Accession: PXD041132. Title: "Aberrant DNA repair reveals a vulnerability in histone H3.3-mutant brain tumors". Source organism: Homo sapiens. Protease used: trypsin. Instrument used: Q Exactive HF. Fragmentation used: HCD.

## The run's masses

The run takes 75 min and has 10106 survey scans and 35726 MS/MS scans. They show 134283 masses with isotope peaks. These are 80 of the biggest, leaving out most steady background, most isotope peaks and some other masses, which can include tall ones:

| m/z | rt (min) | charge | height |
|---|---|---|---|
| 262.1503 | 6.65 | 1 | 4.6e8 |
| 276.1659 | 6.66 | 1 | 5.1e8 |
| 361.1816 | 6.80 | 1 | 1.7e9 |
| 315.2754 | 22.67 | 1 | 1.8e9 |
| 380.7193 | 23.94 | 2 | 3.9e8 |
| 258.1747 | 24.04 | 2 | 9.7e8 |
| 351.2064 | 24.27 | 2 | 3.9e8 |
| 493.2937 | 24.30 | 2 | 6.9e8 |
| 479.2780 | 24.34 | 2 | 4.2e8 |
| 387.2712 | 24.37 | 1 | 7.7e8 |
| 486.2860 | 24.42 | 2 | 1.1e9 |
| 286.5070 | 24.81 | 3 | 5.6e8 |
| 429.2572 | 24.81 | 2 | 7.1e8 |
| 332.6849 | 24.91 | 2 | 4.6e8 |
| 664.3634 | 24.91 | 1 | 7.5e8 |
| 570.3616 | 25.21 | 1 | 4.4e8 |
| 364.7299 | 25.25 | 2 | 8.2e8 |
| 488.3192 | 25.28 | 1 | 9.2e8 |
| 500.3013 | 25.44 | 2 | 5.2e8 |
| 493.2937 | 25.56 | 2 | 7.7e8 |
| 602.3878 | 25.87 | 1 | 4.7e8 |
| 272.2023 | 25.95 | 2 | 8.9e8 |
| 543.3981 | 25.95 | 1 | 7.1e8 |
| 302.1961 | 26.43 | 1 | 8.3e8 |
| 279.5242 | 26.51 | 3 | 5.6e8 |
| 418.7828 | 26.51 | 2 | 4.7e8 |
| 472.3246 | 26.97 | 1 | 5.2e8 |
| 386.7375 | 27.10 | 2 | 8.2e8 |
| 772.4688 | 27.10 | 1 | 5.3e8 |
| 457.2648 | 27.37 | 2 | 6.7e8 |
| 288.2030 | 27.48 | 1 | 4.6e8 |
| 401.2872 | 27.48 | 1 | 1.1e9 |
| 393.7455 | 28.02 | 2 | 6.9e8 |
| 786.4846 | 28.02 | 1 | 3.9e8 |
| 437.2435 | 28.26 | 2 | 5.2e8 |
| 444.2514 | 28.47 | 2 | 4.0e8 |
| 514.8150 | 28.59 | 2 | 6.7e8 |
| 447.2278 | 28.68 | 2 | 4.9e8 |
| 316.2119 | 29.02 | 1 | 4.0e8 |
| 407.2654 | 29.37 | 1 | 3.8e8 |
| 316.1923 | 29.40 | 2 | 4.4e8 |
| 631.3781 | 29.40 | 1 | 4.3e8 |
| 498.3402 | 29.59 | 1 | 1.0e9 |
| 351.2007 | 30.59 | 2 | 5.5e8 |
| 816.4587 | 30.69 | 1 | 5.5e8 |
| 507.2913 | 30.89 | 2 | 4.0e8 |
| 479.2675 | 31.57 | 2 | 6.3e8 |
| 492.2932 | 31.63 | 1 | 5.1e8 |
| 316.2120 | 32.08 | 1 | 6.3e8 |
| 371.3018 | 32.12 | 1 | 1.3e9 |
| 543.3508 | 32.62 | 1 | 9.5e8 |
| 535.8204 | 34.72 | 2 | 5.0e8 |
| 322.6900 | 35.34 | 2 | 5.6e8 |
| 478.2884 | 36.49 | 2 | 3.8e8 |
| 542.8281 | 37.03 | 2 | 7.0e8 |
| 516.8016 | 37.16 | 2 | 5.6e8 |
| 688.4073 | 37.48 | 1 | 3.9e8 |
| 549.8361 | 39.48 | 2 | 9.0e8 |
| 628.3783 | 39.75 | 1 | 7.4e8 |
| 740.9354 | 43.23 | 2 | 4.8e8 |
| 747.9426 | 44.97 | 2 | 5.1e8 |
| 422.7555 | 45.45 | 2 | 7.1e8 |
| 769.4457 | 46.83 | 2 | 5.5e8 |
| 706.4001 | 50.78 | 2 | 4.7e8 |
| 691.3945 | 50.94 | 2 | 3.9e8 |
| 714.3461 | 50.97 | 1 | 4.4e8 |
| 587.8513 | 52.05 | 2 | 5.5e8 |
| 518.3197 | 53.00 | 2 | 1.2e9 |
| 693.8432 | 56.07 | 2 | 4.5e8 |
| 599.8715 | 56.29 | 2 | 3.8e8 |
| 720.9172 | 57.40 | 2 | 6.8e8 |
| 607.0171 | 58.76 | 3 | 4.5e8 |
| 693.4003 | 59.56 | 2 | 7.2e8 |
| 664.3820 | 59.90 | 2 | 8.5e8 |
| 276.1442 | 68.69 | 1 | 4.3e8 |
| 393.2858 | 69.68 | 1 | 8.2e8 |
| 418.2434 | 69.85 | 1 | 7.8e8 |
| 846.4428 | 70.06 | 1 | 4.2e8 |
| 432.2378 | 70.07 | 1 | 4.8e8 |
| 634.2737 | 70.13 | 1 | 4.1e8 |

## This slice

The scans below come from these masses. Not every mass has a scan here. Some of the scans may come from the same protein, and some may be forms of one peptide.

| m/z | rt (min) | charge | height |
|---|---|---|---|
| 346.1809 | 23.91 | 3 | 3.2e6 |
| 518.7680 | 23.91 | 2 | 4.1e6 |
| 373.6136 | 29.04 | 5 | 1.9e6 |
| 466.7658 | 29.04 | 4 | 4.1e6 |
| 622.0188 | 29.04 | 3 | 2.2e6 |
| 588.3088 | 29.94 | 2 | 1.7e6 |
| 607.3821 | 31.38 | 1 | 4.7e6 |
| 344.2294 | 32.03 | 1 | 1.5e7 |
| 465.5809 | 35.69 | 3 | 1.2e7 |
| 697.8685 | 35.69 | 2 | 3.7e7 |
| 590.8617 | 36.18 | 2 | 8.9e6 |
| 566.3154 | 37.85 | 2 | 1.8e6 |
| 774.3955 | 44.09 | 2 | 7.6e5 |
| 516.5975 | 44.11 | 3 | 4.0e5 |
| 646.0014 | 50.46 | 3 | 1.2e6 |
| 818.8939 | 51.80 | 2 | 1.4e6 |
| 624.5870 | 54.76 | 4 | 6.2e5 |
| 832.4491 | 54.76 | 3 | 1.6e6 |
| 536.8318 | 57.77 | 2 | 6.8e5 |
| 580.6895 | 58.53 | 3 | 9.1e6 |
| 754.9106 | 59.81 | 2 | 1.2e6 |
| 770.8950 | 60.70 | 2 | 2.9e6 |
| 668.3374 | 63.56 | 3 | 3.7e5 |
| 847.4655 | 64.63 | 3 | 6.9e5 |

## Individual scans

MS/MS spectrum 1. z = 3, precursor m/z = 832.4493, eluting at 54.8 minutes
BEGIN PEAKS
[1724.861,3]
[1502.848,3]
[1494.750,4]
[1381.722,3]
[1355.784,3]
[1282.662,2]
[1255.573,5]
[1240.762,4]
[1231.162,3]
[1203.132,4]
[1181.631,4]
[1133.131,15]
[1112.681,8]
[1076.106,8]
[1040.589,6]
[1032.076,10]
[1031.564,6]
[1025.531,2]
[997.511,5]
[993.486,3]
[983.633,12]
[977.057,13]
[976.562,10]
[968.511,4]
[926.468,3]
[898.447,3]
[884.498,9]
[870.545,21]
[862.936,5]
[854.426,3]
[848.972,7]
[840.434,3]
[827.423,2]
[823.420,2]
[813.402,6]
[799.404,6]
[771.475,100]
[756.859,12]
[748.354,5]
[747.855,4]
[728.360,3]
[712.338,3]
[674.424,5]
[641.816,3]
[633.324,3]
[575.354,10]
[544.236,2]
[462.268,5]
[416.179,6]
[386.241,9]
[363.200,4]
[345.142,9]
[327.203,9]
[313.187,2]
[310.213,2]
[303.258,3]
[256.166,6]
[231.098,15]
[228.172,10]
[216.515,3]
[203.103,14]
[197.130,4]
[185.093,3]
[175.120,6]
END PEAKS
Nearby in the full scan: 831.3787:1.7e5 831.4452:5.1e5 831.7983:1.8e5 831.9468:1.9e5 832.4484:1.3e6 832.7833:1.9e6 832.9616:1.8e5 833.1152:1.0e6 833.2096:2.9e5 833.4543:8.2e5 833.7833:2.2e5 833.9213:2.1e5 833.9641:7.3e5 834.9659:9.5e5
Call: TENAQK[+56.0262]AGHFDKEIVPVLVSTR
Match probability: 90%
Competing matches: none found
Source protein: Acetyl-CoA acetyltransferase, cytosolic (ACAT2, Q9BWD1)
Interpreted peaks:
BEGIN PEAKS
[1724.861,3] b15
[1502.848,3] y13
[1494.750,4] unknown
[1381.722,3] unknown
[1355.784,3] y12
[1282.662,2] unknown
[1255.573,5] b11
[1240.762,4] y11
[1231.162,3] unknown
[1203.132,4] unknown
[1181.631,4] unknown
[1133.131,15] y20^2
[1112.681,8] y10
[1076.106,8] y19^2
[1040.589,6] y18^2
[1032.076,10] y18-NH3^2
[1031.564,6] unknown
[1025.531,2] unknown
[997.511,5] unknown
[993.486,3] b9
[983.633,12] y9
[977.057,13] y17^2 13C
[976.562,10] y17^2
[968.511,4] unknown
[926.468,3] unknown
[898.447,3] unknown
[884.498,9] y16^2
[870.545,21] y8
[862.936,5] b15^2
[854.426,3] b15-NH3^2
[848.972,7] y15^2
[840.434,3] unknown
[827.423,2] unknown
[823.420,2] unknown
[813.402,6] b14^2
[799.404,6] b7
[771.475,100] y7
[756.859,12] b13^2
[748.354,5] b13-NH3^2
[747.855,4] b13-H2O^2
[728.360,3] b6
[712.338,3] unknown
[674.424,5] y6
[641.816,3] unknown
[633.324,3] unknown
[575.354,10] y5
[544.236,2] b5
[462.268,5] y4
[416.179,6] b4
[386.241,9] y7^2
[363.200,4] y3
[345.142,9] b3
[327.203,9] unknown
[313.187,2] internal QK[+56.0262]
[310.213,2] internal IVP
[303.258,3] unknown
[256.166,6] internal K[+56.0262]A
[231.098,15] b2
[228.172,10] internal K[+56.0262]A-CO
[216.515,3] unknown
[203.103,14] a2
[197.130,4] internal VP
[185.093,3] unknown
[175.120,6] y1
END PEAKS

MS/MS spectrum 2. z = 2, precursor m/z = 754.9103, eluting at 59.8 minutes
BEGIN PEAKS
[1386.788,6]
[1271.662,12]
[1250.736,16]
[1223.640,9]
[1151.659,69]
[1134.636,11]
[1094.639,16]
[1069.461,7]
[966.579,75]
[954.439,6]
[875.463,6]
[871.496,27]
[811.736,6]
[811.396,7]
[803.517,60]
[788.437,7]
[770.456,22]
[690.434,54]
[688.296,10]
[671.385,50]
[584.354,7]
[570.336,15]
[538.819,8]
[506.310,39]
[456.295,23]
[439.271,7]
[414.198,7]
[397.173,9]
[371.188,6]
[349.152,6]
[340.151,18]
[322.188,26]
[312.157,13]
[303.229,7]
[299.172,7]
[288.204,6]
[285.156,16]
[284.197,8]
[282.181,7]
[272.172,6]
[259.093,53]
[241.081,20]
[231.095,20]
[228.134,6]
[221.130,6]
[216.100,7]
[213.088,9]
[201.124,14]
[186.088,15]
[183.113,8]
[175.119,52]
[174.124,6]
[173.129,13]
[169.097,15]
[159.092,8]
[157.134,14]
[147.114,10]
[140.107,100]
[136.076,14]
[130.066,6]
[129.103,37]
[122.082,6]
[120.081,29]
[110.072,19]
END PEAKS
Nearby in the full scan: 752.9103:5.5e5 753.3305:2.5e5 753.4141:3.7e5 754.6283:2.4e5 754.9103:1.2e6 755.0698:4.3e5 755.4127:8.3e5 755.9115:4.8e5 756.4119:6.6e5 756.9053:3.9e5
Call: EEVGQYLK[+56.0262]K[+56.0262]FR
Match probability: 90%
Competing matches: none found
Source protein: Putative peptidyl-tRNA hydrolase PTRHD1 (PTRHD1, Q6GMV3)
Interpreted peaks:
BEGIN PEAKS
[1386.788,6] unknown
[1271.662,12] unknown
[1250.736,16] y9
[1223.640,9] unknown
[1151.659,69] y8
[1134.636,11] y8-NH3
[1094.639,16] y7
[1069.461,7] unknown
[966.579,75] y6
[954.439,6] unknown
[875.463,6] unknown
[871.496,27] unknown
[811.736,6] unknown
[811.396,7] unknown
[803.517,60] y5
[788.437,7] unknown
[770.456,22] unknown
[690.434,54] y4
[688.296,10] b6-H2O
[671.385,50] unknown
[584.354,7] unknown
[570.336,15] unknown
[538.819,8] unknown
[506.310,39] y3
[456.295,23] unknown
[439.271,7] unknown
[414.198,7] internal EVGQ
[397.173,9] b4-H2O
[371.188,6] unknown
[349.152,6] internal GQY
[340.151,18] b3-H2O
[322.188,26] y2
[312.157,13] unknown
[303.229,7] unknown
[299.172,7] unknown
[288.204,6] unknown
[285.156,16] internal VGQ
[284.197,8] unknown
[282.181,7] unknown
[272.172,6] unknown
[259.093,53] b2
[241.081,20] b2-H2O
[231.095,20] a2
[228.134,6] unknown
[221.130,6] unknown
[216.100,7] unknown
[213.088,9] unknown
[201.124,14] unknown
[186.088,15] internal GQ
[183.113,8] unknown
[175.119,52] y1
[174.124,6] unknown
[173.129,13] unknown
[169.097,15] unknown
[159.092,8] unknown
[157.134,14] unknown
[147.114,10] unknown
[140.107,100] unknown
[136.076,14] immonium Y
[130.066,6] unknown
[129.103,37] unknown
[122.082,6] unknown
[120.081,29] immonium F
[110.072,19] unknown
END PEAKS

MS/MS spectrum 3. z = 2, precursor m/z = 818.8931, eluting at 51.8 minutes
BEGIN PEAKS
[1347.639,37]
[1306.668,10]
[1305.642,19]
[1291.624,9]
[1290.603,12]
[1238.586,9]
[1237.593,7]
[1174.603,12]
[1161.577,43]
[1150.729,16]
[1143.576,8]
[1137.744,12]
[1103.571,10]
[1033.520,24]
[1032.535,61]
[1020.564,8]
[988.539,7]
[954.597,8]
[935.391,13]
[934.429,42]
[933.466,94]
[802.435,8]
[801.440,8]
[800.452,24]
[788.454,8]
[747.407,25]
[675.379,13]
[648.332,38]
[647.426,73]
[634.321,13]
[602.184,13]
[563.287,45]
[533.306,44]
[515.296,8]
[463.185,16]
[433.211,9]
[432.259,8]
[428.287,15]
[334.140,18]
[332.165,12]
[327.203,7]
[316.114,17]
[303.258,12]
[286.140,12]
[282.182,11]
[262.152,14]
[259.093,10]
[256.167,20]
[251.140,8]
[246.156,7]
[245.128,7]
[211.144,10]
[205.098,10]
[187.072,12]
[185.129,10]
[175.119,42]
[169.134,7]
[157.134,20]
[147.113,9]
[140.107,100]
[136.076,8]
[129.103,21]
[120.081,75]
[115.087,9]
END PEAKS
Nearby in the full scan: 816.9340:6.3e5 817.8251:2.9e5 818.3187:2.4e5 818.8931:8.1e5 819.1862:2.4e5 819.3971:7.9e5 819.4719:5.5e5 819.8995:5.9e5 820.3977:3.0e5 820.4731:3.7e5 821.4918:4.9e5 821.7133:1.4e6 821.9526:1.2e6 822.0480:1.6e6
Call: AAFGEEVDAVDTGISR
Match probability: 99%
Competing matches: none found
Source protein: DNA fragmentation factor subunit alpha (DFFA, O00273)
Interpreted peaks:
BEGIN PEAKS
[1347.639,37] y13
[1306.668,10] unknown
[1305.642,19] unknown
[1291.624,9] unknown
[1290.603,12] unknown
[1238.586,9] unknown
[1237.593,7] unknown
[1174.603,12] unknown
[1161.577,43] y11
[1150.729,16] unknown
[1143.576,8] y11-H2O
[1137.744,12] unknown
[1103.571,10] unknown
[1033.520,24] unknown
[1032.535,61] y10
[1020.564,8] unknown
[988.539,7] unknown
[954.597,8] unknown
[935.391,13] unknown
[934.429,42] unknown
[933.466,94] y9
[802.435,8] unknown
[801.440,8] unknown
[800.452,24] unknown
[788.454,8] unknown
[747.407,25] y7
[675.379,13] unknown
[648.332,38] y6
[647.426,73] unknown
[634.321,13] unknown
[602.184,13] unknown
[563.287,45] unknown
[533.306,44] y5
[515.296,8] y5-H2O
[463.185,16] internal FGEE
[433.211,9] unknown
[432.259,8] y4
[428.287,15] unknown
[334.140,18] internal FGE
[332.165,12] unknown
[327.203,7] unknown
[316.114,17] internal GEE
[303.258,12] unknown
[286.140,12] internal VDA
[282.182,11] unknown
[262.152,14] y2
[259.093,10] unknown
[256.167,20] unknown
[251.140,8] unknown
[246.156,7] unknown
[245.128,7] y2-NH3
[211.144,10] unknown
[205.098,10] unknown
[187.072,12] unknown
[185.129,10] unknown
[175.119,42] y1
[169.134,7] unknown
[157.134,20] unknown
[147.113,9] unknown
[140.107,100] unknown
[136.076,8] unknown
[129.103,21] unknown
[120.081,75] immonium F
[115.087,9] a2
END PEAKS

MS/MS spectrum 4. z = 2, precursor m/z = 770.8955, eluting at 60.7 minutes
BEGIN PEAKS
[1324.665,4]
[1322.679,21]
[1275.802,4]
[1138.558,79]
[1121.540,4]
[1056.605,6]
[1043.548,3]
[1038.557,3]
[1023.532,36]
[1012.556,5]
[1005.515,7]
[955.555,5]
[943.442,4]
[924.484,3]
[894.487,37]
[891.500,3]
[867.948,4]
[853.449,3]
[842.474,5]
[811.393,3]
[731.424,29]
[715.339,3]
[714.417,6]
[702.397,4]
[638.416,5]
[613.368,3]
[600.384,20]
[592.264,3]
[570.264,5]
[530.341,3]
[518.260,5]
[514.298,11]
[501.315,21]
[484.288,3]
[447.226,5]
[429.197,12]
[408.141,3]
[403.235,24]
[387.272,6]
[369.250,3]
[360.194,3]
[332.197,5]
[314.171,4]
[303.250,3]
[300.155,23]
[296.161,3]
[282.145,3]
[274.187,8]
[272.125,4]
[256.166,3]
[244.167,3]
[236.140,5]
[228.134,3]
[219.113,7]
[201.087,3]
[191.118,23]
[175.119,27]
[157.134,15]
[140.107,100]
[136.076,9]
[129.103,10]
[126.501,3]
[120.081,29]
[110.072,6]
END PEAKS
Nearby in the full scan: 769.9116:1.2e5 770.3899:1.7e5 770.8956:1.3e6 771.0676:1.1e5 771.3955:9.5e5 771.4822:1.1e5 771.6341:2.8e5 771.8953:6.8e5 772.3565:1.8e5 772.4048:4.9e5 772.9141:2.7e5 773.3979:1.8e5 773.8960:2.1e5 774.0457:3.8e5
Call: AFK[+56.0262]DEYMVNLVR
Match probability: 90%
Competing matches: none found
Source protein: Large ribosomal subunit protein mL39 (MRPL39, Q9NYK5)
Interpreted peaks:
BEGIN PEAKS
[1324.665,4] unknown
[1322.679,21] y10
[1275.802,4] unknown
[1138.558,79] y9
[1121.540,4] y9-NH3
[1056.605,6] unknown
[1043.548,3] unknown
[1038.557,3] unknown
[1023.532,36] y8
[1012.556,5] unknown
[1005.515,7] y8-H2O
[955.555,5] unknown
[943.442,4] unknown
[924.484,3] unknown
[894.487,37] y7
[891.500,3] unknown
[867.948,4] unknown
[853.449,3] unknown
[842.474,5] unknown
[811.393,3] unknown
[731.424,29] y6
[715.339,3] unknown
[714.417,6] unknown
[702.397,4] unknown
[638.416,5] unknown
[613.368,3] unknown
[600.384,20] y5
[592.264,3] internal K[+56.0262]DEY
[570.264,5] unknown
[530.341,3] unknown
[518.260,5] b4
[514.298,11] unknown
[501.315,21] y4
[484.288,3] y4-NH3
[447.226,5] internal FK[+56.0262]D
[429.197,12] internal K[+56.0262]DE
[408.141,3] internal DEY
[403.235,24] b3
[387.272,6] y3
[369.250,3] unknown
[360.194,3] unknown
[332.197,5] internal FK[+56.0262]
[314.171,4] unknown
[303.250,3] unknown
[300.155,23] internal K[+56.0262]D
[296.161,3] unknown
[282.145,3] unknown
[274.187,8] y2
[272.125,4] unknown
[256.166,3] unknown
[244.167,3] unknown
[236.140,5] unknown
[228.134,3] internal NL
[219.113,7] b2
[201.087,3] unknown
[191.118,23] a2
[175.119,27] y1
[157.134,15] unknown
[140.107,100] unknown
[136.076,9] immonium Y
[129.103,10] unknown
[126.501,3] unknown
[120.081,29] immonium F
[110.072,6] unknown
END PEAKS

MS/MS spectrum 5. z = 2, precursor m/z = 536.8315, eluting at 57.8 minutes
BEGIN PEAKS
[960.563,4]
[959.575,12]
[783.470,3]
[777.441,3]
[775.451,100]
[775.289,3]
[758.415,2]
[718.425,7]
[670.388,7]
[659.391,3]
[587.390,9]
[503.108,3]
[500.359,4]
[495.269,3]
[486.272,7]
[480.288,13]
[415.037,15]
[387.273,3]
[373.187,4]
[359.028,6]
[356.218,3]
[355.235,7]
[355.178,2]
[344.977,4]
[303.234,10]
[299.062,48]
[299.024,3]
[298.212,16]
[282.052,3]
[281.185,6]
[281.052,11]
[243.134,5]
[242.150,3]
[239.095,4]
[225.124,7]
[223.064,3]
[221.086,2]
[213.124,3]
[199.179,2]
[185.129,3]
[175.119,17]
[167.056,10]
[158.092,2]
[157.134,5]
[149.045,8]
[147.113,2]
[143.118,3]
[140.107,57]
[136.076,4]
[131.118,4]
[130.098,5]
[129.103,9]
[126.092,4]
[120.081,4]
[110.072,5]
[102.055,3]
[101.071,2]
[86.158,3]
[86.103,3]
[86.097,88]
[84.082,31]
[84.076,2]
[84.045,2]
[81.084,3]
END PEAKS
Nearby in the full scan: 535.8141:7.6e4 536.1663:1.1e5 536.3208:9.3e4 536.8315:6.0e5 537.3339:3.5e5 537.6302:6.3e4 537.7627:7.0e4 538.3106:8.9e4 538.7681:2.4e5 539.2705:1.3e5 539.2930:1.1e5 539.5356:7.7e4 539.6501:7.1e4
Call: LK[+56.0262]GMSLLVR
Match probability: 90%
Competing matches: none found
Source protein: Serine/threonine-protein phosphatase 4 regulatory subunit 3A (PPP4R3A, Q6IN85) (or a close relative)
Interpreted peaks:
BEGIN PEAKS
[960.563,4] unknown
[959.575,12] y8
[783.470,3] unknown
[777.441,3] unknown
[775.451,100] y7
[775.289,3] unknown
[758.415,2] y7-NH3
[718.425,7] y6
[670.388,7] unknown
[659.391,3] unknown
[587.390,9] y5
[503.108,3] unknown
[500.359,4] y4
[495.269,3] unknown
[486.272,7] b4
[480.288,13] y8^2
[415.037,15] unknown
[387.273,3] y3
[373.187,4] unknown
[359.028,6] unknown
[356.218,3] unknown
[355.235,7] b3
[355.178,2] unknown
[344.977,4] unknown
[303.234,10] unknown
[299.062,48] unknown
[299.024,3] unknown
[298.212,16] b2
[282.052,3] unknown
[281.185,6] b2-NH3
[281.052,11] unknown
[243.134,5] unknown
[242.150,3] internal K[+56.0262]G
[239.095,4] unknown
[225.124,7] unknown
[223.064,3] unknown
[221.086,2] unknown
[213.124,3] unknown
[199.179,2] unknown
[185.129,3] unknown
[175.119,17] y1
[167.056,10] unknown
[158.092,2] y1-NH3
[157.134,5] unknown
[149.045,8] unknown
[147.113,2] unknown
[143.118,3] unknown
[140.107,57] unknown
[136.076,4] unknown
[131.118,4] unknown
[130.098,5] unknown
[129.103,9] unknown
[126.092,4] unknown
[120.081,4] unknown
[110.072,5] unknown
[102.055,3] unknown
[101.071,2] unknown
[86.158,3] unknown
[86.103,3] unknown
[86.097,88] immonium L/I
[84.082,31] unknown
[84.076,2] unknown
[84.045,2] unknown
[81.084,3] unknown
END PEAKS

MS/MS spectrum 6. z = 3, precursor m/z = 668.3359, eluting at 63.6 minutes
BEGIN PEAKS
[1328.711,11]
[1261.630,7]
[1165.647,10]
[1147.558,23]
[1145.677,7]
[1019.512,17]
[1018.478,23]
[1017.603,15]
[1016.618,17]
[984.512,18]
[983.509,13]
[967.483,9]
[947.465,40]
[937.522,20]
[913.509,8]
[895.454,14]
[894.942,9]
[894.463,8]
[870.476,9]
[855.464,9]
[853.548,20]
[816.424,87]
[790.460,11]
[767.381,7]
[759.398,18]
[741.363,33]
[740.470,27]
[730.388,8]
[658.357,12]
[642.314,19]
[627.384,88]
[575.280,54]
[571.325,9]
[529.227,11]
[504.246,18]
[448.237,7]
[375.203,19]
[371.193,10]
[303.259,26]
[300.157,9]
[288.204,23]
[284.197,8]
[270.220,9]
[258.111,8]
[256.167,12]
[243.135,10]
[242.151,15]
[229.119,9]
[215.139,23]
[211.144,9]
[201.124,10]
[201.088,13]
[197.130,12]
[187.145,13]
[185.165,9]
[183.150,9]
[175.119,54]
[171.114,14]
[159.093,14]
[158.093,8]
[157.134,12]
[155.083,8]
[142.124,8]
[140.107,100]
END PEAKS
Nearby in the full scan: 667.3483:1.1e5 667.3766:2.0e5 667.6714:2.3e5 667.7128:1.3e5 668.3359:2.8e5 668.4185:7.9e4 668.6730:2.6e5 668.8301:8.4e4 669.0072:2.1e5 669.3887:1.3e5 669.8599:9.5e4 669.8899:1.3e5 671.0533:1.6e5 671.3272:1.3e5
Call: IGEAEAAVIEAMGK[+56.0262]AEAER picked at isotope +2
Match probability: 90%
Competing matches: none found
Source protein: Flotillin-2 (FLOT2, Q14254)
Interpreted peaks:
BEGIN PEAKS
[1328.711,11] unknown
[1261.630,7] unknown
[1165.647,10] unknown
[1147.558,23] y10
[1145.677,7] unknown
[1019.512,17] unknown
[1018.478,23] unknown
[1017.603,15] unknown
[1016.618,17] unknown
[984.512,18] b10 13C
[983.509,13] b10
[967.483,9] unknown
[947.465,40] y8
[937.522,20] unknown
[913.509,8] unknown
[895.454,14] unknown
[894.942,9] unknown
[894.463,8] unknown
[870.476,9] unknown
[855.464,9] unknown
[853.548,20] unknown
[816.424,87] y7
[790.460,11] unknown
[767.381,7] unknown
[759.398,18] y6
[741.363,33] unknown
[740.470,27] unknown
[730.388,8] unknown
[658.357,12] unknown
[642.314,19] b7
[627.384,88] unknown
[575.280,54] y5
[571.325,9] unknown
[529.227,11] unknown
[504.246,18] y4
[448.237,7] unknown
[375.203,19] y3
[371.193,10] b4
[303.259,26] unknown
[300.157,9] b3
[288.204,23] unknown
[284.197,8] internal AVI
[270.220,9] unknown
[258.111,8] internal GEA
[256.167,12] unknown
[243.135,10] unknown
[242.151,15] internal AAV
[229.119,9] unknown
[215.139,23] unknown
[211.144,9] unknown
[201.124,10] unknown
[201.088,13] unknown
[197.130,12] unknown
[187.145,13] unknown
[185.165,9] unknown
[183.150,9] unknown
[175.119,54] y1
[171.114,14] b2
[159.093,14] unknown
[158.093,8] y1-NH3
[157.134,12] unknown
[155.083,8] unknown
[142.124,8] unknown
[140.107,100] unknown
END PEAKS

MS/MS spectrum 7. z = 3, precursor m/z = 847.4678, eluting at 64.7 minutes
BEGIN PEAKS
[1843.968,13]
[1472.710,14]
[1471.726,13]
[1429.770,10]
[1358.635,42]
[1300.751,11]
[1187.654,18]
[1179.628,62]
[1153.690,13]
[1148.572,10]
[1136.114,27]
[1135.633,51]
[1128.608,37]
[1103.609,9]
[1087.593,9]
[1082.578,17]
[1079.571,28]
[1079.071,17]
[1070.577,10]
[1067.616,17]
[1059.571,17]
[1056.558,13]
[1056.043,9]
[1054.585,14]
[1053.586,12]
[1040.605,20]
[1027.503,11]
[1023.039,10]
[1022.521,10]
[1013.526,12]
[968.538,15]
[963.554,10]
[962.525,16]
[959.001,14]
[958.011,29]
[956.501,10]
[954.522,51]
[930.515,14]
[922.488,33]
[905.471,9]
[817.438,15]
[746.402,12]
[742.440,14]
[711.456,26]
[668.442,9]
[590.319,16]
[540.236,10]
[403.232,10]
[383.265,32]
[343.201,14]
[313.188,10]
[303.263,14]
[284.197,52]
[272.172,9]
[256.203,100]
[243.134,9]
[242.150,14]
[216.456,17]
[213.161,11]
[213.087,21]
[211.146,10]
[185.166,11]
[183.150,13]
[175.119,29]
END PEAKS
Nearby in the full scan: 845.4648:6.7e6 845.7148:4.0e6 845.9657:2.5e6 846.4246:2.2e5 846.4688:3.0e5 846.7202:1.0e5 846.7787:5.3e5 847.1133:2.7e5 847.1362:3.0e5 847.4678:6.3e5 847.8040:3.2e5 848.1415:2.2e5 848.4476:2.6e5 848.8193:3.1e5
Call: K[+56.0262]VVLEAPDETTLKELAETLQQK picked at isotope +1
Match probability: 75%
Competing matches: none found
Source protein: Putative peptidyl-tRNA hydrolase PTRHD1 (PTRHD1, Q6GMV3), if the peptide is right
Interpreted peaks:
BEGIN PEAKS
[1843.968,13] y16
[1472.710,14] unknown
[1471.726,13] unknown
[1429.770,10] unknown
[1358.635,42] unknown
[1300.751,11] y11
[1187.654,18] y10
[1179.628,62] unknown
[1153.690,13] unknown
[1148.572,10] unknown
[1136.114,27] unknown
[1135.633,51] unknown
[1128.608,37] y20^2
[1103.609,9] unknown
[1087.593,9] unknown
[1082.578,17] unknown
[1079.571,28] y19^2 13C
[1079.071,17] y19^2
[1070.577,10] unknown
[1067.616,17] unknown
[1059.571,17] y9
[1056.558,13] unknown
[1056.043,9] unknown
[1054.585,14] unknown
[1053.586,12] unknown
[1040.605,20] unknown
[1027.503,11] unknown
[1023.039,10] unknown
[1022.521,10] y18^2
[1013.526,12] y18-H2O^2
[968.538,15] unknown
[963.554,10] unknown
[962.525,16] unknown
[959.001,14] unknown
[958.011,29] y17^2
[956.501,10] unknown
[954.522,51] unknown
[930.515,14] y8
[922.488,33] y16^2
[905.471,9] unknown
[817.438,15] y7
[746.402,12] y6
[742.440,14] unknown
[711.456,26] unknown
[668.442,9] unknown
[590.319,16] unknown
[540.236,10] unknown
[403.232,10] y3
[383.265,32] b3
[343.201,14] internal TLQ
[313.188,10] unknown
[303.263,14] unknown
[284.197,52] b2
[272.172,9] unknown
[256.203,100] a2
[243.134,9] unknown
[242.150,14] unknown
[216.456,17] unknown
[213.161,11] unknown
[213.087,21] unknown
[211.146,10] unknown
[185.166,11] unknown
[183.150,13] unknown
[175.119,29] unknown
END PEAKS

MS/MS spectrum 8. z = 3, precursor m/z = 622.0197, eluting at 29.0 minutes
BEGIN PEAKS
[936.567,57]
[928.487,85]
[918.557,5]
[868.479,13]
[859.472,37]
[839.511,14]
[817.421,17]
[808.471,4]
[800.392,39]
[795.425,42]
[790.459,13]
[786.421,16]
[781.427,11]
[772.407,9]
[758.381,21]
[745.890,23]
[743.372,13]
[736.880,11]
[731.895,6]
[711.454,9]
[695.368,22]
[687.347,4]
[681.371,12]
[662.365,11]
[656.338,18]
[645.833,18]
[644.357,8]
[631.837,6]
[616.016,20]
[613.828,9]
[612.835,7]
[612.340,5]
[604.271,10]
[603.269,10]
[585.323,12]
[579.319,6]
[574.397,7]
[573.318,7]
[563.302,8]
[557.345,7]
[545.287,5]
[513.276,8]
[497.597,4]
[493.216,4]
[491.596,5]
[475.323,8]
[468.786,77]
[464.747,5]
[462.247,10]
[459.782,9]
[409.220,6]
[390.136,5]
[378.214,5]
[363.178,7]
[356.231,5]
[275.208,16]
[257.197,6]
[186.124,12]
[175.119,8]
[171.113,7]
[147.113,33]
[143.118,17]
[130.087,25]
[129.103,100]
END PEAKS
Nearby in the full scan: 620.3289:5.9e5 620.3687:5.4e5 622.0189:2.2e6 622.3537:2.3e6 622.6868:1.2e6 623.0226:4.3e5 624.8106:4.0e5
Call: AVAREESGKPGAHVTVKK
Match probability: 99%
Competing matches: none found
Source protein: Heterogeneous nuclear ribonucleoproteins A2/B1 (HNRNPA2B1, P22626)
Interpreted peaks:
BEGIN PEAKS
[936.567,57] y9
[928.487,85] b9
[918.557,5] y9-H2O
[868.479,13] unknown
[859.472,37] b17^2
[839.511,14] y8
[817.421,17] unknown
[808.471,4] unknown
[800.392,39] b8
[795.425,42] b16^2
[790.459,13] unknown
[786.421,16] b16-H2O^2
[781.427,11] unknown
[772.407,9] unknown
[758.381,21] unknown
[745.890,23] b15^2
[743.372,13] b7
[736.880,11] b15-H2O^2
[731.895,6] unknown
[711.454,9] y6
[695.368,22] b14^2
[687.347,4] unknown
[681.371,12] unknown
[662.365,11] unknown
[656.338,18] b6
[645.833,18] b13^2
[644.357,8] unknown
[631.837,6] unknown
[616.016,20] precursor-H2O^3
[613.828,9] unknown
[612.835,7] unknown
[612.340,5] unknown
[604.271,10] unknown
[603.269,10] unknown
[585.323,12] unknown
[579.319,6] unknown
[574.397,7] y5
[573.318,7] unknown
[563.302,8] unknown
[557.345,7] unknown
[545.287,5] unknown
[513.276,8] b10^2
[497.597,4] unknown
[493.216,4] unknown
[491.596,5] unknown
[475.323,8] y4
[468.786,77] y9^2
[464.747,5] b9^2
[462.247,10] internal PGAHV
[459.782,9] y9-H2O^2
[409.220,6] internal AHVT
[390.136,5] unknown
[378.214,5] unknown
[363.178,7] internal PGAH
[356.231,5] y6^2
[275.208,16] y2
[257.197,6] y2-H2O
[186.124,12] internal GK
[175.119,8] unknown
[171.113,7] b2
[147.113,33] y1
[143.118,17] a2
[130.087,25] y1-NH3
[129.103,100] y1-H2O
END PEAKS

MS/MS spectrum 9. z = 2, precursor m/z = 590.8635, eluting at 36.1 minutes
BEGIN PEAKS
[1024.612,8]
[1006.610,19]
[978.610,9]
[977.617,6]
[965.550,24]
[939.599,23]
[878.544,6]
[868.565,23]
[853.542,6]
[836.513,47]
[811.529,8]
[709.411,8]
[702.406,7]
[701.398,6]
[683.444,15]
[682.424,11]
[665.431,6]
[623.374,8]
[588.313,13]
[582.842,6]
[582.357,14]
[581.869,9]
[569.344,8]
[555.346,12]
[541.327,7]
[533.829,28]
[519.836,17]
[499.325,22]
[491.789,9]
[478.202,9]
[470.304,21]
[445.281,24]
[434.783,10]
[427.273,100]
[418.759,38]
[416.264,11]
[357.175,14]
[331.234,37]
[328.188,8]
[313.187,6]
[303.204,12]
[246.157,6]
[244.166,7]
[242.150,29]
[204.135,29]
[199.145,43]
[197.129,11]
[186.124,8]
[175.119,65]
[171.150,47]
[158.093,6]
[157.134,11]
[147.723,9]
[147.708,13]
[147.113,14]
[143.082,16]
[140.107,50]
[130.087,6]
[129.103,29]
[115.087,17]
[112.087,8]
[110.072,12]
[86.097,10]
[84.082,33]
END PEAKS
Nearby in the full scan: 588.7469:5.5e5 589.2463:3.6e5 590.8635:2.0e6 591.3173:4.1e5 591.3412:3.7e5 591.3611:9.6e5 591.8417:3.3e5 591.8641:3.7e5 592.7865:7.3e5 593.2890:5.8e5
Call: VVEPK[+56.0262]RAVAR
Match probability: 85%
Competing matches: none found
Source protein: Heterogeneous nuclear ribonucleoproteins A2/B1 (HNRNPA2B1, P22626)
Interpreted peaks:
BEGIN PEAKS
[1024.612,8] unknown
[1006.610,19] b9
[978.610,9] a9
[977.617,6] unknown
[965.550,24] y8-NH3
[939.599,23] unknown
[878.544,6] unknown
[868.565,23] unknown
[853.542,6] y7
[836.513,47] b7
[811.529,8] unknown
[709.411,8] unknown
[702.406,7] unknown
[701.398,6] unknown
[683.444,15] unknown
[682.424,11] unknown
[665.431,6] unknown
[623.374,8] unknown
[588.313,13] unknown
[582.842,6] unknown
[582.357,14] precursor-NH3^2
[581.869,9] unknown
[569.344,8] unknown
[555.346,12] y5-NH3
[541.327,7] y9^2
[533.829,28] unknown
[519.836,17] unknown
[499.325,22] unknown
[491.789,9] y8^2
[478.202,9] unknown
[470.304,21] unknown
[445.281,24] unknown
[434.783,10] unknown
[427.273,100] y7^2
[418.759,38] b7^2
[416.264,11] y4
[357.175,14] unknown
[331.234,37] unknown
[328.188,8] b3
[313.187,6] unknown
[303.204,12] unknown
[246.157,6] y2
[244.166,7] unknown
[242.150,29] internal AVA
[204.135,29] unknown
[199.145,43] b2
[197.129,11] unknown
[186.124,8] unknown
[175.119,65] y1
[171.150,47] a2
[158.093,6] y1-NH3
[157.134,11] unknown
[147.723,9] unknown
[147.708,13] unknown
[147.113,14] unknown
[143.082,16] unknown
[140.107,50] unknown
[130.087,6] unknown
[129.103,29] unknown
[115.087,17] unknown
[112.087,8] immonium R-NH3
[110.072,12] unknown
[86.097,10] unknown
[84.082,33] unknown
END PEAKS

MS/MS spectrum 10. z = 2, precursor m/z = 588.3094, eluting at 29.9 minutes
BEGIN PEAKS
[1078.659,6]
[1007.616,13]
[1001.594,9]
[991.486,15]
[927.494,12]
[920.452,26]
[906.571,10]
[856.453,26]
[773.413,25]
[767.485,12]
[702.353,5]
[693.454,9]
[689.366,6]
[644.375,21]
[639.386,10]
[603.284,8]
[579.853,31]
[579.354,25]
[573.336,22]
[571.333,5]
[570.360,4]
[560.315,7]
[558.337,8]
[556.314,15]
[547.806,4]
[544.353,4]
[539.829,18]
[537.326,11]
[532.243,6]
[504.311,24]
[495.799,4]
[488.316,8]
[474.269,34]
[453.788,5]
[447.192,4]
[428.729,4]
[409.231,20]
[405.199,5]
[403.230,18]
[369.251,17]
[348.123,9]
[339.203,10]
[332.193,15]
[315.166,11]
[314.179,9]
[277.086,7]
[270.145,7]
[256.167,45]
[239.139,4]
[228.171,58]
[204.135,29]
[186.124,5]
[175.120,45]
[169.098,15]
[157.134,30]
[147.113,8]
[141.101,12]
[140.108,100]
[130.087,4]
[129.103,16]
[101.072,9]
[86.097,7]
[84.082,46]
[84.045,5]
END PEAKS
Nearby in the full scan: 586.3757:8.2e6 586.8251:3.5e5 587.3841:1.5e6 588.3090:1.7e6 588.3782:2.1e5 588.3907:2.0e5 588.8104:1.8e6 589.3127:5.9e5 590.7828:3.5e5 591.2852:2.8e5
Call: K[+56.0262]AM[+15.9949]EAVAAQGK
Match probability: 85%
Competing matches: [+56.0262]-KAM[+15.9949]EAVAAQGK (5%)
Localization is not certain.
Source protein: Phosphoglycerate mutase 1 (PGAM1, P18669) (or a close relative)
Interpreted peaks (best match):
BEGIN PEAKS
[1078.659,6] unknown
[1007.616,13] unknown
[1001.594,9] unknown
[991.486,15] y10
[927.494,12] y10-CH4SO
[920.452,26] y9
[906.571,10] unknown
[856.453,26] y9-CH4SO
[773.413,25] y8
[767.485,12] unknown
[702.353,5] b6
[693.454,9] unknown
[689.366,6] unknown
[644.375,21] y7
[639.386,10] unknown
[603.284,8] b5
[579.853,31] unknown
[579.354,25] unknown
[573.336,22] y6
[571.333,5] unknown
[570.360,4] unknown
[560.315,7] unknown
[558.337,8] unknown
[556.314,15] y6-NH3
[547.806,4] unknown
[544.353,4] unknown
[539.829,18] unknown
[537.326,11] unknown
[532.243,6] b4
[504.311,24] unknown
[495.799,4] unknown
[488.316,8] unknown
[474.269,34] y5
[453.788,5] unknown
[447.192,4] internal M[+15.9949]EAV
[428.729,4] unknown
[409.231,20] unknown
[405.199,5] unknown
[403.230,18] y4
[369.251,17] unknown
[348.123,9] internal AM[+15.9949]E
[339.203,10] b3-CH4SO
[332.193,15] y3
[315.166,11] y3-NH3
[314.179,9] y7-NH3^2
[277.086,7] unknown
[270.145,7] unknown
[256.167,45] b2
[239.139,4] b2-NH3
[228.171,58] a2
[204.135,29] y2
[186.124,5] y2-H2O
[175.120,45] unknown
[169.098,15] unknown
[157.134,30] a1
[147.113,8] y1
[141.101,12] unknown
[140.108,100] unknown
[130.087,4] y1-NH3
[129.103,16] y1-H2O
[101.072,9] immonium Q
[86.097,7] unknown
[84.082,46] immonium K-NH3
[84.045,5] immonium E-H2O
END PEAKS

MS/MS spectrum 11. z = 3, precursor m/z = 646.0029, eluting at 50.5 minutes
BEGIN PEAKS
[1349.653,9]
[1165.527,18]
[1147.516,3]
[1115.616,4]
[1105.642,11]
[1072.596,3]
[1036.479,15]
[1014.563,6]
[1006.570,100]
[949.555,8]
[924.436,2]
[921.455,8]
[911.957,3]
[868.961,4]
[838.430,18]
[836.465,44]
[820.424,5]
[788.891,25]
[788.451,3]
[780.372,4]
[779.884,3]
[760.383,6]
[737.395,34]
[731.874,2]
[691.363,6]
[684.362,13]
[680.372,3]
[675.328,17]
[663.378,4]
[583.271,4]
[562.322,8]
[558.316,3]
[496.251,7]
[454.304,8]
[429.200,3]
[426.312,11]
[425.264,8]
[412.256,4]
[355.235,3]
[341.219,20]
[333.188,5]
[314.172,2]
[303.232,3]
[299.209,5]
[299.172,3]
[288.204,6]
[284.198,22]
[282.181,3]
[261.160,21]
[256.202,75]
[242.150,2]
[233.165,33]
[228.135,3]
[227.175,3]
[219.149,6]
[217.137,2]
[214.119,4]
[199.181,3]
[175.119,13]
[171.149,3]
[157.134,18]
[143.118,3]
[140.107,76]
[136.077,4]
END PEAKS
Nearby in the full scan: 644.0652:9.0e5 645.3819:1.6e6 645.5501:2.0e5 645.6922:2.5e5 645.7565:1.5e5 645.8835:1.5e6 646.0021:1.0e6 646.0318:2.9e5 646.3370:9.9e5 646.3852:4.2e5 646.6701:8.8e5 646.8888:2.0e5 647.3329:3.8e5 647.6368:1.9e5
Call: IFVGGIK[+56.0262]EDTEEHHLR
Match probability: 45%
Competing matches: LFVGGIK[+56.0262]EDTEEHHLR (45%)
Mass alone cannot separate the I and L versions.
Source protein: Heterogeneous nuclear ribonucleoproteins A2/B1 (HNRNPA2B1, P22626) (or a close relative)
Interpreted peaks (best match):
BEGIN PEAKS
[1349.653,9] y10
[1165.527,18] y9
[1147.516,3] y9-H2O
[1115.616,4] unknown
[1105.642,11] unknown
[1072.596,3] unknown
[1036.479,15] y8
[1014.563,6] unknown
[1006.570,100] unknown
[949.555,8] unknown
[924.436,2] unknown
[921.455,8] y7
[911.957,3] y15^2
[868.961,4] unknown
[838.430,18] y14^2
[836.465,44] unknown
[820.424,5] unknown
[788.891,25] y13^2
[788.451,3] unknown
[780.372,4] y13-NH3^2
[779.884,3] y13-H2O^2
[760.383,6] y12^2
[737.395,34] unknown
[731.874,2] y11^2
[691.363,6] y5
[684.362,13] unknown
[680.372,3] unknown
[675.328,17] y10^2
[663.378,4] unknown
[583.271,4] y9^2
[562.322,8] y4
[558.316,3] unknown
[496.251,7] unknown
[454.304,8] unknown
[429.200,3] internal K[+56.0262]ED
[426.312,11] unknown
[425.264,8] y3
[412.256,4] internal GGIK[+56.0262]
[355.235,3] internal GIK[+56.0262]
[341.219,20] unknown
[333.188,5] unknown
[314.172,2] unknown
[303.232,3] unknown
[299.209,5] unknown
[299.172,3] unknown
[288.204,6] y2
[284.198,22] unknown
[282.181,3] unknown
[261.160,21] b2
[256.202,75] unknown
[242.150,2] unknown
[233.165,33] a2
[228.135,3] internal GGI
[227.175,3] unknown
[219.149,6] unknown
[217.137,2] unknown
[214.119,4] internal VGG
[199.181,3] unknown
[175.119,13] y1
[171.149,3] unknown
[157.134,18] unknown
[143.118,3] unknown
[140.107,76] unknown
[136.077,4] unknown
END PEAKS

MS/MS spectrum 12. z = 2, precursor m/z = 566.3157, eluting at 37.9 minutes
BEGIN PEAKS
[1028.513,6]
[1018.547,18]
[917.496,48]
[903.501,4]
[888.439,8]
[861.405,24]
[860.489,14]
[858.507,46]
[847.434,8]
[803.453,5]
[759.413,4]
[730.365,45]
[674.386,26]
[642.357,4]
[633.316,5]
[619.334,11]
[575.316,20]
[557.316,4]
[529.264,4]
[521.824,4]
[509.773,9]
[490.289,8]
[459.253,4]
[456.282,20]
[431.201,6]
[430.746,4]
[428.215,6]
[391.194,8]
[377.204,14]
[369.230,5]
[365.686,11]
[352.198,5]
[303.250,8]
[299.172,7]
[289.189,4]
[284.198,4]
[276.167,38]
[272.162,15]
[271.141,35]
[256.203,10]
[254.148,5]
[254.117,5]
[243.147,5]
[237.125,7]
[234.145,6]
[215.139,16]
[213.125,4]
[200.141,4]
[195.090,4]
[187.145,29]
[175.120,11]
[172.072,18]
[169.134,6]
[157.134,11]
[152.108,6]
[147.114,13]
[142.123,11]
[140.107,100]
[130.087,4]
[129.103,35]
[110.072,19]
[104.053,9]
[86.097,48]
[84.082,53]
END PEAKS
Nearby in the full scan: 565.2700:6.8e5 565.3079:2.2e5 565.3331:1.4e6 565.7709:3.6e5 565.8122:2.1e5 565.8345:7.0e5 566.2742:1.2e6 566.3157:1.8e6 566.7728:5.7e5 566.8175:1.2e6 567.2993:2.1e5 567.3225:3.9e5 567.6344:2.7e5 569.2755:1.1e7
Call: LTGGK[+56.0262]EITEK
Match probability: 90%
Competing matches: none found
Source protein: Replication factor C subunit 4 (RFC4, P35249)
Interpreted peaks:
BEGIN PEAKS
[1028.513,6] unknown
[1018.547,18] y9
[917.496,48] y8
[903.501,4] unknown
[888.439,8] unknown
[861.405,24] unknown
[860.489,14] y7
[858.507,46] unknown
[847.434,8] unknown
[803.453,5] y6
[759.413,4] unknown
[730.365,45] unknown
[674.386,26] unknown
[642.357,4] b6
[633.316,5] unknown
[619.334,11] y5
[575.316,20] unknown
[557.316,4] precursor-H2O^2
[529.264,4] unknown
[521.824,4] unknown
[509.773,9] y9^2
[490.289,8] y4
[459.253,4] y8^2
[456.282,20] unknown
[431.201,6] unknown
[430.746,4] y7^2
[428.215,6] internal GGK[+56.0262]E
[391.194,8] unknown
[377.204,14] y3
[369.230,5] unknown
[365.686,11] unknown
[352.198,5] unknown
[303.250,8] unknown
[299.172,7] internal GGK[+56.0262]
[289.189,4] unknown
[284.198,4] unknown
[276.167,38] unknown
[272.162,15] b3
[271.141,35] unknown
[256.203,10] unknown
[254.148,5] b3-H2O
[254.117,5] unknown
[243.147,5] unknown
[237.125,7] unknown
[234.145,6] unknown
[215.139,16] b2
[213.125,4] unknown
[200.141,4] unknown
[195.090,4] unknown
[187.145,29] a2
[175.120,11] unknown
[172.072,18] unknown
[169.134,6] unknown
[157.134,11] unknown
[152.108,6] unknown
[147.114,13] y1
[142.123,11] unknown
[140.107,100] unknown
[130.087,4] y1-NH3
[129.103,35] y1-H2O
[110.072,19] unknown
[104.053,9] unknown
[86.097,48] immonium L/I
[84.082,53] immonium K-NH3
END PEAKS

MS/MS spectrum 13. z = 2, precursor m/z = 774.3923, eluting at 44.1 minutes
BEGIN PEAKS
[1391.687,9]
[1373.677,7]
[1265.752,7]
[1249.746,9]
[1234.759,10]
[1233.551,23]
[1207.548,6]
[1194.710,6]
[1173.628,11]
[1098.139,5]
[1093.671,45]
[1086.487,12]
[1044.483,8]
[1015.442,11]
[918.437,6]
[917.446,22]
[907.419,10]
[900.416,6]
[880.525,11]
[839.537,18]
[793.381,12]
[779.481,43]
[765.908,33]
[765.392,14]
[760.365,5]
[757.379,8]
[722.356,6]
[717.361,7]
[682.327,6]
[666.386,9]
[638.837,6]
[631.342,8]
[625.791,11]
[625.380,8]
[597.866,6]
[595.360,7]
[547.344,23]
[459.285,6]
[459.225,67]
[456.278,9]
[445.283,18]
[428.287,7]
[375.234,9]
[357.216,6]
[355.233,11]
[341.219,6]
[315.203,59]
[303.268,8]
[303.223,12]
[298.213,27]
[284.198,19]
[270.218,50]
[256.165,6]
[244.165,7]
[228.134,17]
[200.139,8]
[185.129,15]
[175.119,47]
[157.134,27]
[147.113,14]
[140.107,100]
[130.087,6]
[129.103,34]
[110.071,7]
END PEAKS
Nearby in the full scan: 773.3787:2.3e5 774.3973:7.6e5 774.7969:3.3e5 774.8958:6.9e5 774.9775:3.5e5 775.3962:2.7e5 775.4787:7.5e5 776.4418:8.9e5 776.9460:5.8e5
Call: K[+56.0262]LFADAEEEQRR
Match probability: 85%
Competing matches: none found
Source protein: Vesicle-fusing ATPase (NSF, P46459)
Interpreted peaks:
BEGIN PEAKS
[1391.687,9] unknown
[1373.677,7] b11
[1265.752,7] unknown
[1249.746,9] unknown
[1234.759,10] unknown
[1233.551,23] y10-NH3
[1207.548,6] unknown
[1194.710,6] unknown
[1173.628,11] unknown
[1098.139,5] unknown
[1093.671,45] unknown
[1086.487,12] y9-NH3
[1044.483,8] unknown
[1015.442,11] y8-NH3
[918.437,6] unknown
[917.446,22] y7
[907.419,10] unknown
[900.416,6] y7-NH3
[880.525,11] unknown
[839.537,18] unknown
[793.381,12] unknown
[779.481,43] unknown
[765.908,33] unknown
[765.392,14] precursor-H2O^2
[760.365,5] unknown
[757.379,8] unknown
[722.356,6] unknown
[717.361,7] y5
[682.327,6] y11^2
[666.386,9] unknown
[638.837,6] unknown
[631.342,8] b5
[625.791,11] y10^2
[625.380,8] unknown
[597.866,6] unknown
[595.360,7] unknown
[547.344,23] unknown
[459.285,6] y3
[459.225,67] y7^2
[456.278,9] unknown
[445.283,18] b3
[428.287,7] unknown
[375.234,9] unknown
[357.216,6] unknown
[355.233,11] unknown
[341.219,6] unknown
[315.203,59] unknown
[303.268,8] unknown
[303.223,12] unknown
[298.213,27] b2
[284.198,19] unknown
[270.218,50] a2
[256.165,6] unknown
[244.165,7] unknown
[228.134,17] unknown
[200.139,8] unknown
[185.129,15] unknown
[175.119,47] y1
[157.134,27] a1
[147.113,14] unknown
[140.107,100] unknown
[130.087,6] unknown
[129.103,34] unknown
[110.071,7] unknown
END PEAKS

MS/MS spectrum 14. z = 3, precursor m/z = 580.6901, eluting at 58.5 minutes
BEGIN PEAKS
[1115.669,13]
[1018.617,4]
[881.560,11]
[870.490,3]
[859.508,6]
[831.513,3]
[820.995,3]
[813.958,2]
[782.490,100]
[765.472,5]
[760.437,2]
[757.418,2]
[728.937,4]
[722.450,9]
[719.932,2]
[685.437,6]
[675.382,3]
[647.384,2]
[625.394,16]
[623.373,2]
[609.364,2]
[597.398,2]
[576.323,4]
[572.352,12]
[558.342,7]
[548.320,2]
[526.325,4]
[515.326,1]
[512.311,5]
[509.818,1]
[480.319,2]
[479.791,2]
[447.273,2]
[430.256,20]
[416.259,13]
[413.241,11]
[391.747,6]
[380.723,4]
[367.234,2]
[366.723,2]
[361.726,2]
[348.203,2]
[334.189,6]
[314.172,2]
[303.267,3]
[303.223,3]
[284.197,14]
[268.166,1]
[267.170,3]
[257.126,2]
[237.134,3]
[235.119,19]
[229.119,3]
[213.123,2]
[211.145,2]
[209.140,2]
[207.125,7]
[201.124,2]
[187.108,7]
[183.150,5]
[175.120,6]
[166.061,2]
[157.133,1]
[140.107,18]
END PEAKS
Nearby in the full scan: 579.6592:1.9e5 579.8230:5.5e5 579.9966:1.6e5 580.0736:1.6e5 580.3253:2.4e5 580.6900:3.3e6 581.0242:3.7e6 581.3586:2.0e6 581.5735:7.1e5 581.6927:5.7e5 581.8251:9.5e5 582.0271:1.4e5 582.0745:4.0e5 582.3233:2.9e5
Call: VK[+56.0262]EVLPHVPLGVIQR
Match probability: 80%
Competing matches: none found
Source protein: Lipid droplet-regulating VLDL assembly factor AUP1 (AUP1, Q9Y679), if the peptide is right
Interpreted peaks:
BEGIN PEAKS
[1115.669,13] y10
[1018.617,4] y9
[881.560,11] y8
[870.490,3] unknown
[859.508,6] b7
[831.513,3] a7
[820.995,3] y14^2
[813.958,2] unknown
[782.490,100] y7
[765.472,5] y7-NH3
[760.437,2] unknown
[757.418,2] unknown
[728.937,4] y13^2
[722.450,9] b6
[719.932,2] y13-H2O^2
[685.437,6] y6
[675.382,3] unknown
[647.384,2] unknown
[625.394,16] b5
[623.373,2] unknown
[609.364,2] unknown
[597.398,2] a5
[576.323,4] unknown
[572.352,12] y5
[558.342,7] y10^2
[548.320,2] unknown
[526.325,4] internal K[+56.0262]EVL
[515.326,1] y4
[512.311,5] b4
[509.818,1] y9^2
[480.319,2] internal PLGVI
[479.791,2] b8^2
[447.273,2] internal VLPH
[430.256,20] b7^2
[416.259,13] y3
[413.241,11] b3
[391.747,6] y7^2
[380.723,4] unknown
[367.234,2] internal VPLG
[366.723,2] unknown
[361.726,2] b6^2
[348.203,2] internal LPH
[334.189,6] internal PHV
[314.172,2] internal K[+56.0262]E
[303.267,3] unknown
[303.223,3] unknown
[284.197,14] b2
[268.166,1] internal PLG
[267.170,3] b2-NH3
[257.126,2] unknown
[237.134,3] internal HV
[235.119,19] internal PH
[229.119,3] internal EV
[213.123,2] unknown
[211.145,2] internal LP
[209.140,2] internal HV-CO
[207.125,7] b3^2
[201.124,2] internal EV-CO
[187.108,7] unknown
[183.150,5] internal LP-CO
[175.120,6] y1
[166.061,2] unknown
[157.133,1] unknown
[140.107,18] unknown
END PEAKS

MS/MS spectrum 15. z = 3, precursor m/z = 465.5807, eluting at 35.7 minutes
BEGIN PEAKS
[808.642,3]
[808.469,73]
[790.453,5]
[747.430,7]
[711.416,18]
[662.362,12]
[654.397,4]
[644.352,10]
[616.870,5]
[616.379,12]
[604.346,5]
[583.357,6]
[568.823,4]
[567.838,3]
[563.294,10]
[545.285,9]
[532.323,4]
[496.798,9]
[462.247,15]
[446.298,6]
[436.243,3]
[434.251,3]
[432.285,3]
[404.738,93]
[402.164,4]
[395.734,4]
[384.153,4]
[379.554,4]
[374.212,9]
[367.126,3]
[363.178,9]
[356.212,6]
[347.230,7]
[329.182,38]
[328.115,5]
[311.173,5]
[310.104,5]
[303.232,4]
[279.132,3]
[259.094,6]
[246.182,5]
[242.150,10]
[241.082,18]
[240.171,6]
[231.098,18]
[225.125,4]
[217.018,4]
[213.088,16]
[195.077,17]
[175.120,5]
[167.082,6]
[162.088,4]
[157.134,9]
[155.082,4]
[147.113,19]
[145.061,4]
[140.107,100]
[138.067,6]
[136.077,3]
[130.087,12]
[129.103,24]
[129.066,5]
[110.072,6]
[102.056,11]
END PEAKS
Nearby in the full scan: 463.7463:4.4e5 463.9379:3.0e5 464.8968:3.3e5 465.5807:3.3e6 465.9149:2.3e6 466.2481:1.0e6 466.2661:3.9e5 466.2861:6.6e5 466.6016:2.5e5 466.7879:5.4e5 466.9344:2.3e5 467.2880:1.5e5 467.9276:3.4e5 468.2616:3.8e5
Call: EESGK[+56.0262]PGAHVTVK
Match probability: 90%
Competing matches: none found
Source protein: Heterogeneous nuclear ribonucleoproteins A2/B1 (HNRNPA2B1, P22626)
Interpreted peaks:
BEGIN PEAKS
[808.642,3] unknown
[808.469,73] y8
[790.453,5] y8-H2O
[747.430,7] unknown
[711.416,18] y7
[662.362,12] unknown
[654.397,4] y6
[644.352,10] unknown
[616.870,5] unknown
[616.379,12] unknown
[604.346,5] unknown
[583.357,6] y5
[568.823,4] y11^2
[567.838,3] unknown
[563.294,10] internal PGAHVT
[545.285,9] unknown
[532.323,4] unknown
[496.798,9] y9^2
[462.247,15] internal PGAHV
[446.298,6] y4
[436.243,3] unknown
[434.251,3] unknown
[432.285,3] unknown
[404.738,93] y8^2
[402.164,4] unknown
[395.734,4] y8-H2O^2
[384.153,4] unknown
[379.554,4] y11^3
[374.212,9] unknown
[367.126,3] unknown
[363.178,9] internal PGAH
[356.212,6] y7^2
[347.230,7] y3
[329.182,38] internal SGK[+56.0262]
[328.115,5] b3-H2O
[311.173,5] internal SGK[+56.0262]-H2O
[310.104,5] unknown
[303.232,4] unknown
[279.132,3] unknown
[259.094,6] b2
[246.182,5] y2
[242.150,10] internal GK[+56.0262]
[241.082,18] b2-H2O
[240.171,6] unknown
[231.098,18] a2
[225.125,4] unknown
[217.018,4] unknown
[213.088,16] unknown
[195.077,17] unknown
[175.120,5] unknown
[167.082,6] unknown
[162.088,4] unknown
[157.134,9] unknown
[155.082,4] internal PG
[147.113,19] y1
[145.061,4] internal SG
[140.107,100] unknown
[138.067,6] unknown
[136.077,3] unknown
[130.087,12] y1-NH3
[129.103,24] y1-H2O
[129.066,5] internal GA
[110.072,6] immonium H
[102.056,11] a1
END PEAKS

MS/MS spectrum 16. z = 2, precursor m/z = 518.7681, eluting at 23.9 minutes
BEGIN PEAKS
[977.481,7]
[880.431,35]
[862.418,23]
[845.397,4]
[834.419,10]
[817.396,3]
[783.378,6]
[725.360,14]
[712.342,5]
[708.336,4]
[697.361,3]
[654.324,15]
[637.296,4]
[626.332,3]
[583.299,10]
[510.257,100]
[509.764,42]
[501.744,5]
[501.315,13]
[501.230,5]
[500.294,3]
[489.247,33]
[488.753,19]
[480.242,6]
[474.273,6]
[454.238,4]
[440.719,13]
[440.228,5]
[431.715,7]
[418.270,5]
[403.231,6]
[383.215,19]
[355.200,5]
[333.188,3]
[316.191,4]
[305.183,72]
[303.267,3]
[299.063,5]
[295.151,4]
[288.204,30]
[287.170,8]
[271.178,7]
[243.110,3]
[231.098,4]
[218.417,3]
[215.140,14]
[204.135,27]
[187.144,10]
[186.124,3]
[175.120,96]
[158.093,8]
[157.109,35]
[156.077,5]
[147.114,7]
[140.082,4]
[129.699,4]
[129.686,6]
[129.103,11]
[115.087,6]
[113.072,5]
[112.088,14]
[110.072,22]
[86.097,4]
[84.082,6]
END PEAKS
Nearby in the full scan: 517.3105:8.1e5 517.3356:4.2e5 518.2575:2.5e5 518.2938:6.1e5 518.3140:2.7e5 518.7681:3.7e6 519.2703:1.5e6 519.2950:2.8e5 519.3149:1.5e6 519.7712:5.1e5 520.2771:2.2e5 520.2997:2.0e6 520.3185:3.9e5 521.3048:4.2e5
Call: RPAEAEAHR
Match probability: 99%
Competing matches: none found
Source protein: Flotillin-2 (FLOT2, Q14254)
Interpreted peaks:
BEGIN PEAKS
[977.481,7] unknown
[880.431,35] y8
[862.418,23] b8
[845.397,4] b8-NH3
[834.419,10] a8
[817.396,3] unknown
[783.378,6] y7
[725.360,14] b7
[712.342,5] y6
[708.336,4] b7-NH3
[697.361,3] a7
[654.324,15] b6
[637.296,4] b6-NH3
[626.332,3] a6
[583.299,10] y5
[510.257,100] precursor-NH3^2
[509.764,42] precursor-H2O^2
[501.744,5] unknown
[501.315,13] unknown
[501.230,5] unknown
[500.294,3] unknown
[489.247,33] unknown
[488.753,19] unknown
[480.242,6] unknown
[474.273,6] unknown
[454.238,4] b4
[440.719,13] y8^2
[440.228,5] unknown
[431.715,7] b8^2
[418.270,5] unknown
[403.231,6] unknown
[383.215,19] y3
[355.200,5] unknown
[333.188,3] unknown
[316.191,4] unknown
[305.183,72] unknown
[303.267,3] unknown
[299.063,5] unknown
[295.151,4] y2-NH3
[288.204,30] unknown
[287.170,8] unknown
[271.178,7] unknown
[243.110,3] unknown
[231.098,4] unknown
[218.417,3] unknown
[215.140,14] unknown
[204.135,27] unknown
[187.144,10] unknown
[186.124,3] unknown
[175.120,96] y1
[158.093,8] y1-NH3
[157.109,35] y1-H2O
[156.077,5] unknown
[147.114,7] unknown
[140.082,4] unknown
[129.699,4] unknown
[129.686,6] unknown
[129.103,11] unknown
[115.087,6] unknown
[113.072,5] unknown
[112.088,14] immonium R-NH3
[110.072,22] immonium H
[86.097,4] unknown
[84.082,6] unknown
END PEAKS

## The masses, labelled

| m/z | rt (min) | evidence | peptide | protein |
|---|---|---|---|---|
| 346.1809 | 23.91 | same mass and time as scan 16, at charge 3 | RPAEAEAHR | FLOT2 |
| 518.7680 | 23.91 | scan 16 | RPAEAEAHR | FLOT2 |
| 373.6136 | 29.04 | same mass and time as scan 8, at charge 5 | AVAREESGKPGAHVTVKK | HNRNPA2B1 |
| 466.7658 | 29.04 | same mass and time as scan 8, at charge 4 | AVAREESGKPGAHVTVKK | HNRNPA2B1 |
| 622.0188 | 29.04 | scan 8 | AVAREESGKPGAHVTVKK | HNRNPA2B1 |
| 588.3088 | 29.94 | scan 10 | K[+56.0262]AM[+15.9949]EAVAAQGK (site uncertain) | PGAM1 (or a close relative) |
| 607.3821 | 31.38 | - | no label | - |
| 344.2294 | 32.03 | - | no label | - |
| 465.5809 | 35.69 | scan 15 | EESGK[+56.0262]PGAHVTVK | HNRNPA2B1 |
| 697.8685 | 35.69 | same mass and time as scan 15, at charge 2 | EESGK[+56.0262]PGAHVTVK | HNRNPA2B1 |
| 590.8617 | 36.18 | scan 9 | VVEPK[+56.0262]RAVAR | HNRNPA2B1 |
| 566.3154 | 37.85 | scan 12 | LTGGK[+56.0262]EITEK | RFC4 |
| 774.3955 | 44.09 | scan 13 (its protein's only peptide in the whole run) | K[+56.0262]LFADAEEEQRR | NSF (rests on one peptide) |
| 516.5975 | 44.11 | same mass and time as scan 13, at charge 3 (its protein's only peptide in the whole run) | K[+56.0262]LFADAEEEQRR | NSF (rests on one peptide) |
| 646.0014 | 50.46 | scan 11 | IFVGGIK[+56.0262]EDTEEHHLR (I or L uncertain) | HNRNPA2B1 (or a close relative) |
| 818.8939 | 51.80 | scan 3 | AAFGEEVDAVDTGISR | DFFA |
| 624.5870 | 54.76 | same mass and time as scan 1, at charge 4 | TENAQK[+56.0262]AGHFDKEIVPVLVSTR | ACAT2 |
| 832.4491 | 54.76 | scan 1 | TENAQK[+56.0262]AGHFDKEIVPVLVSTR | ACAT2 |
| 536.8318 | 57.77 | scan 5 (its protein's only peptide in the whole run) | LK[+56.0262]GMSLLVR | PPP4R3A (or a close relative) (rests on one peptide) |
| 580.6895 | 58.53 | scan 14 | VK[+56.0262]EVLPHVPLGVIQR (uncertain) | AUP1, if the peptide is right |
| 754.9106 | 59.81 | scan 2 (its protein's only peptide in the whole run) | EEVGQYLK[+56.0262]K[+56.0262]FR | PTRHD1 (rests on one peptide) |
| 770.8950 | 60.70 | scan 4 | AFK[+56.0262]DEYMVNLVR | MRPL39 |
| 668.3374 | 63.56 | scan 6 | IGEAEAAVIEAMGK[+56.0262]AEAER picked at isotope +2 | FLOT2 |
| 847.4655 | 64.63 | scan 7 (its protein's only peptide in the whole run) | K[+56.0262]VVLEAPDETTLKELAETLQQK picked at isotope +1 (uncertain) | PTRHD1, if the peptide is right (rests on one peptide) |

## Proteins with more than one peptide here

- Scans 6 and 16: 2 peptides of Flotillin-2 (FLOT2, Q14254). These scans cover residues 288-296 and 322-340 of its 428 residues.
- Scans 8, 9, 11 and 15: 4 peptides of Heterogeneous nuclear ribonucleoproteins A2/B1 (HNRNPA2B1, P22626). These scans cover residues 90-129 of its 353 residues. 1 of the peptides could also come from a close relative.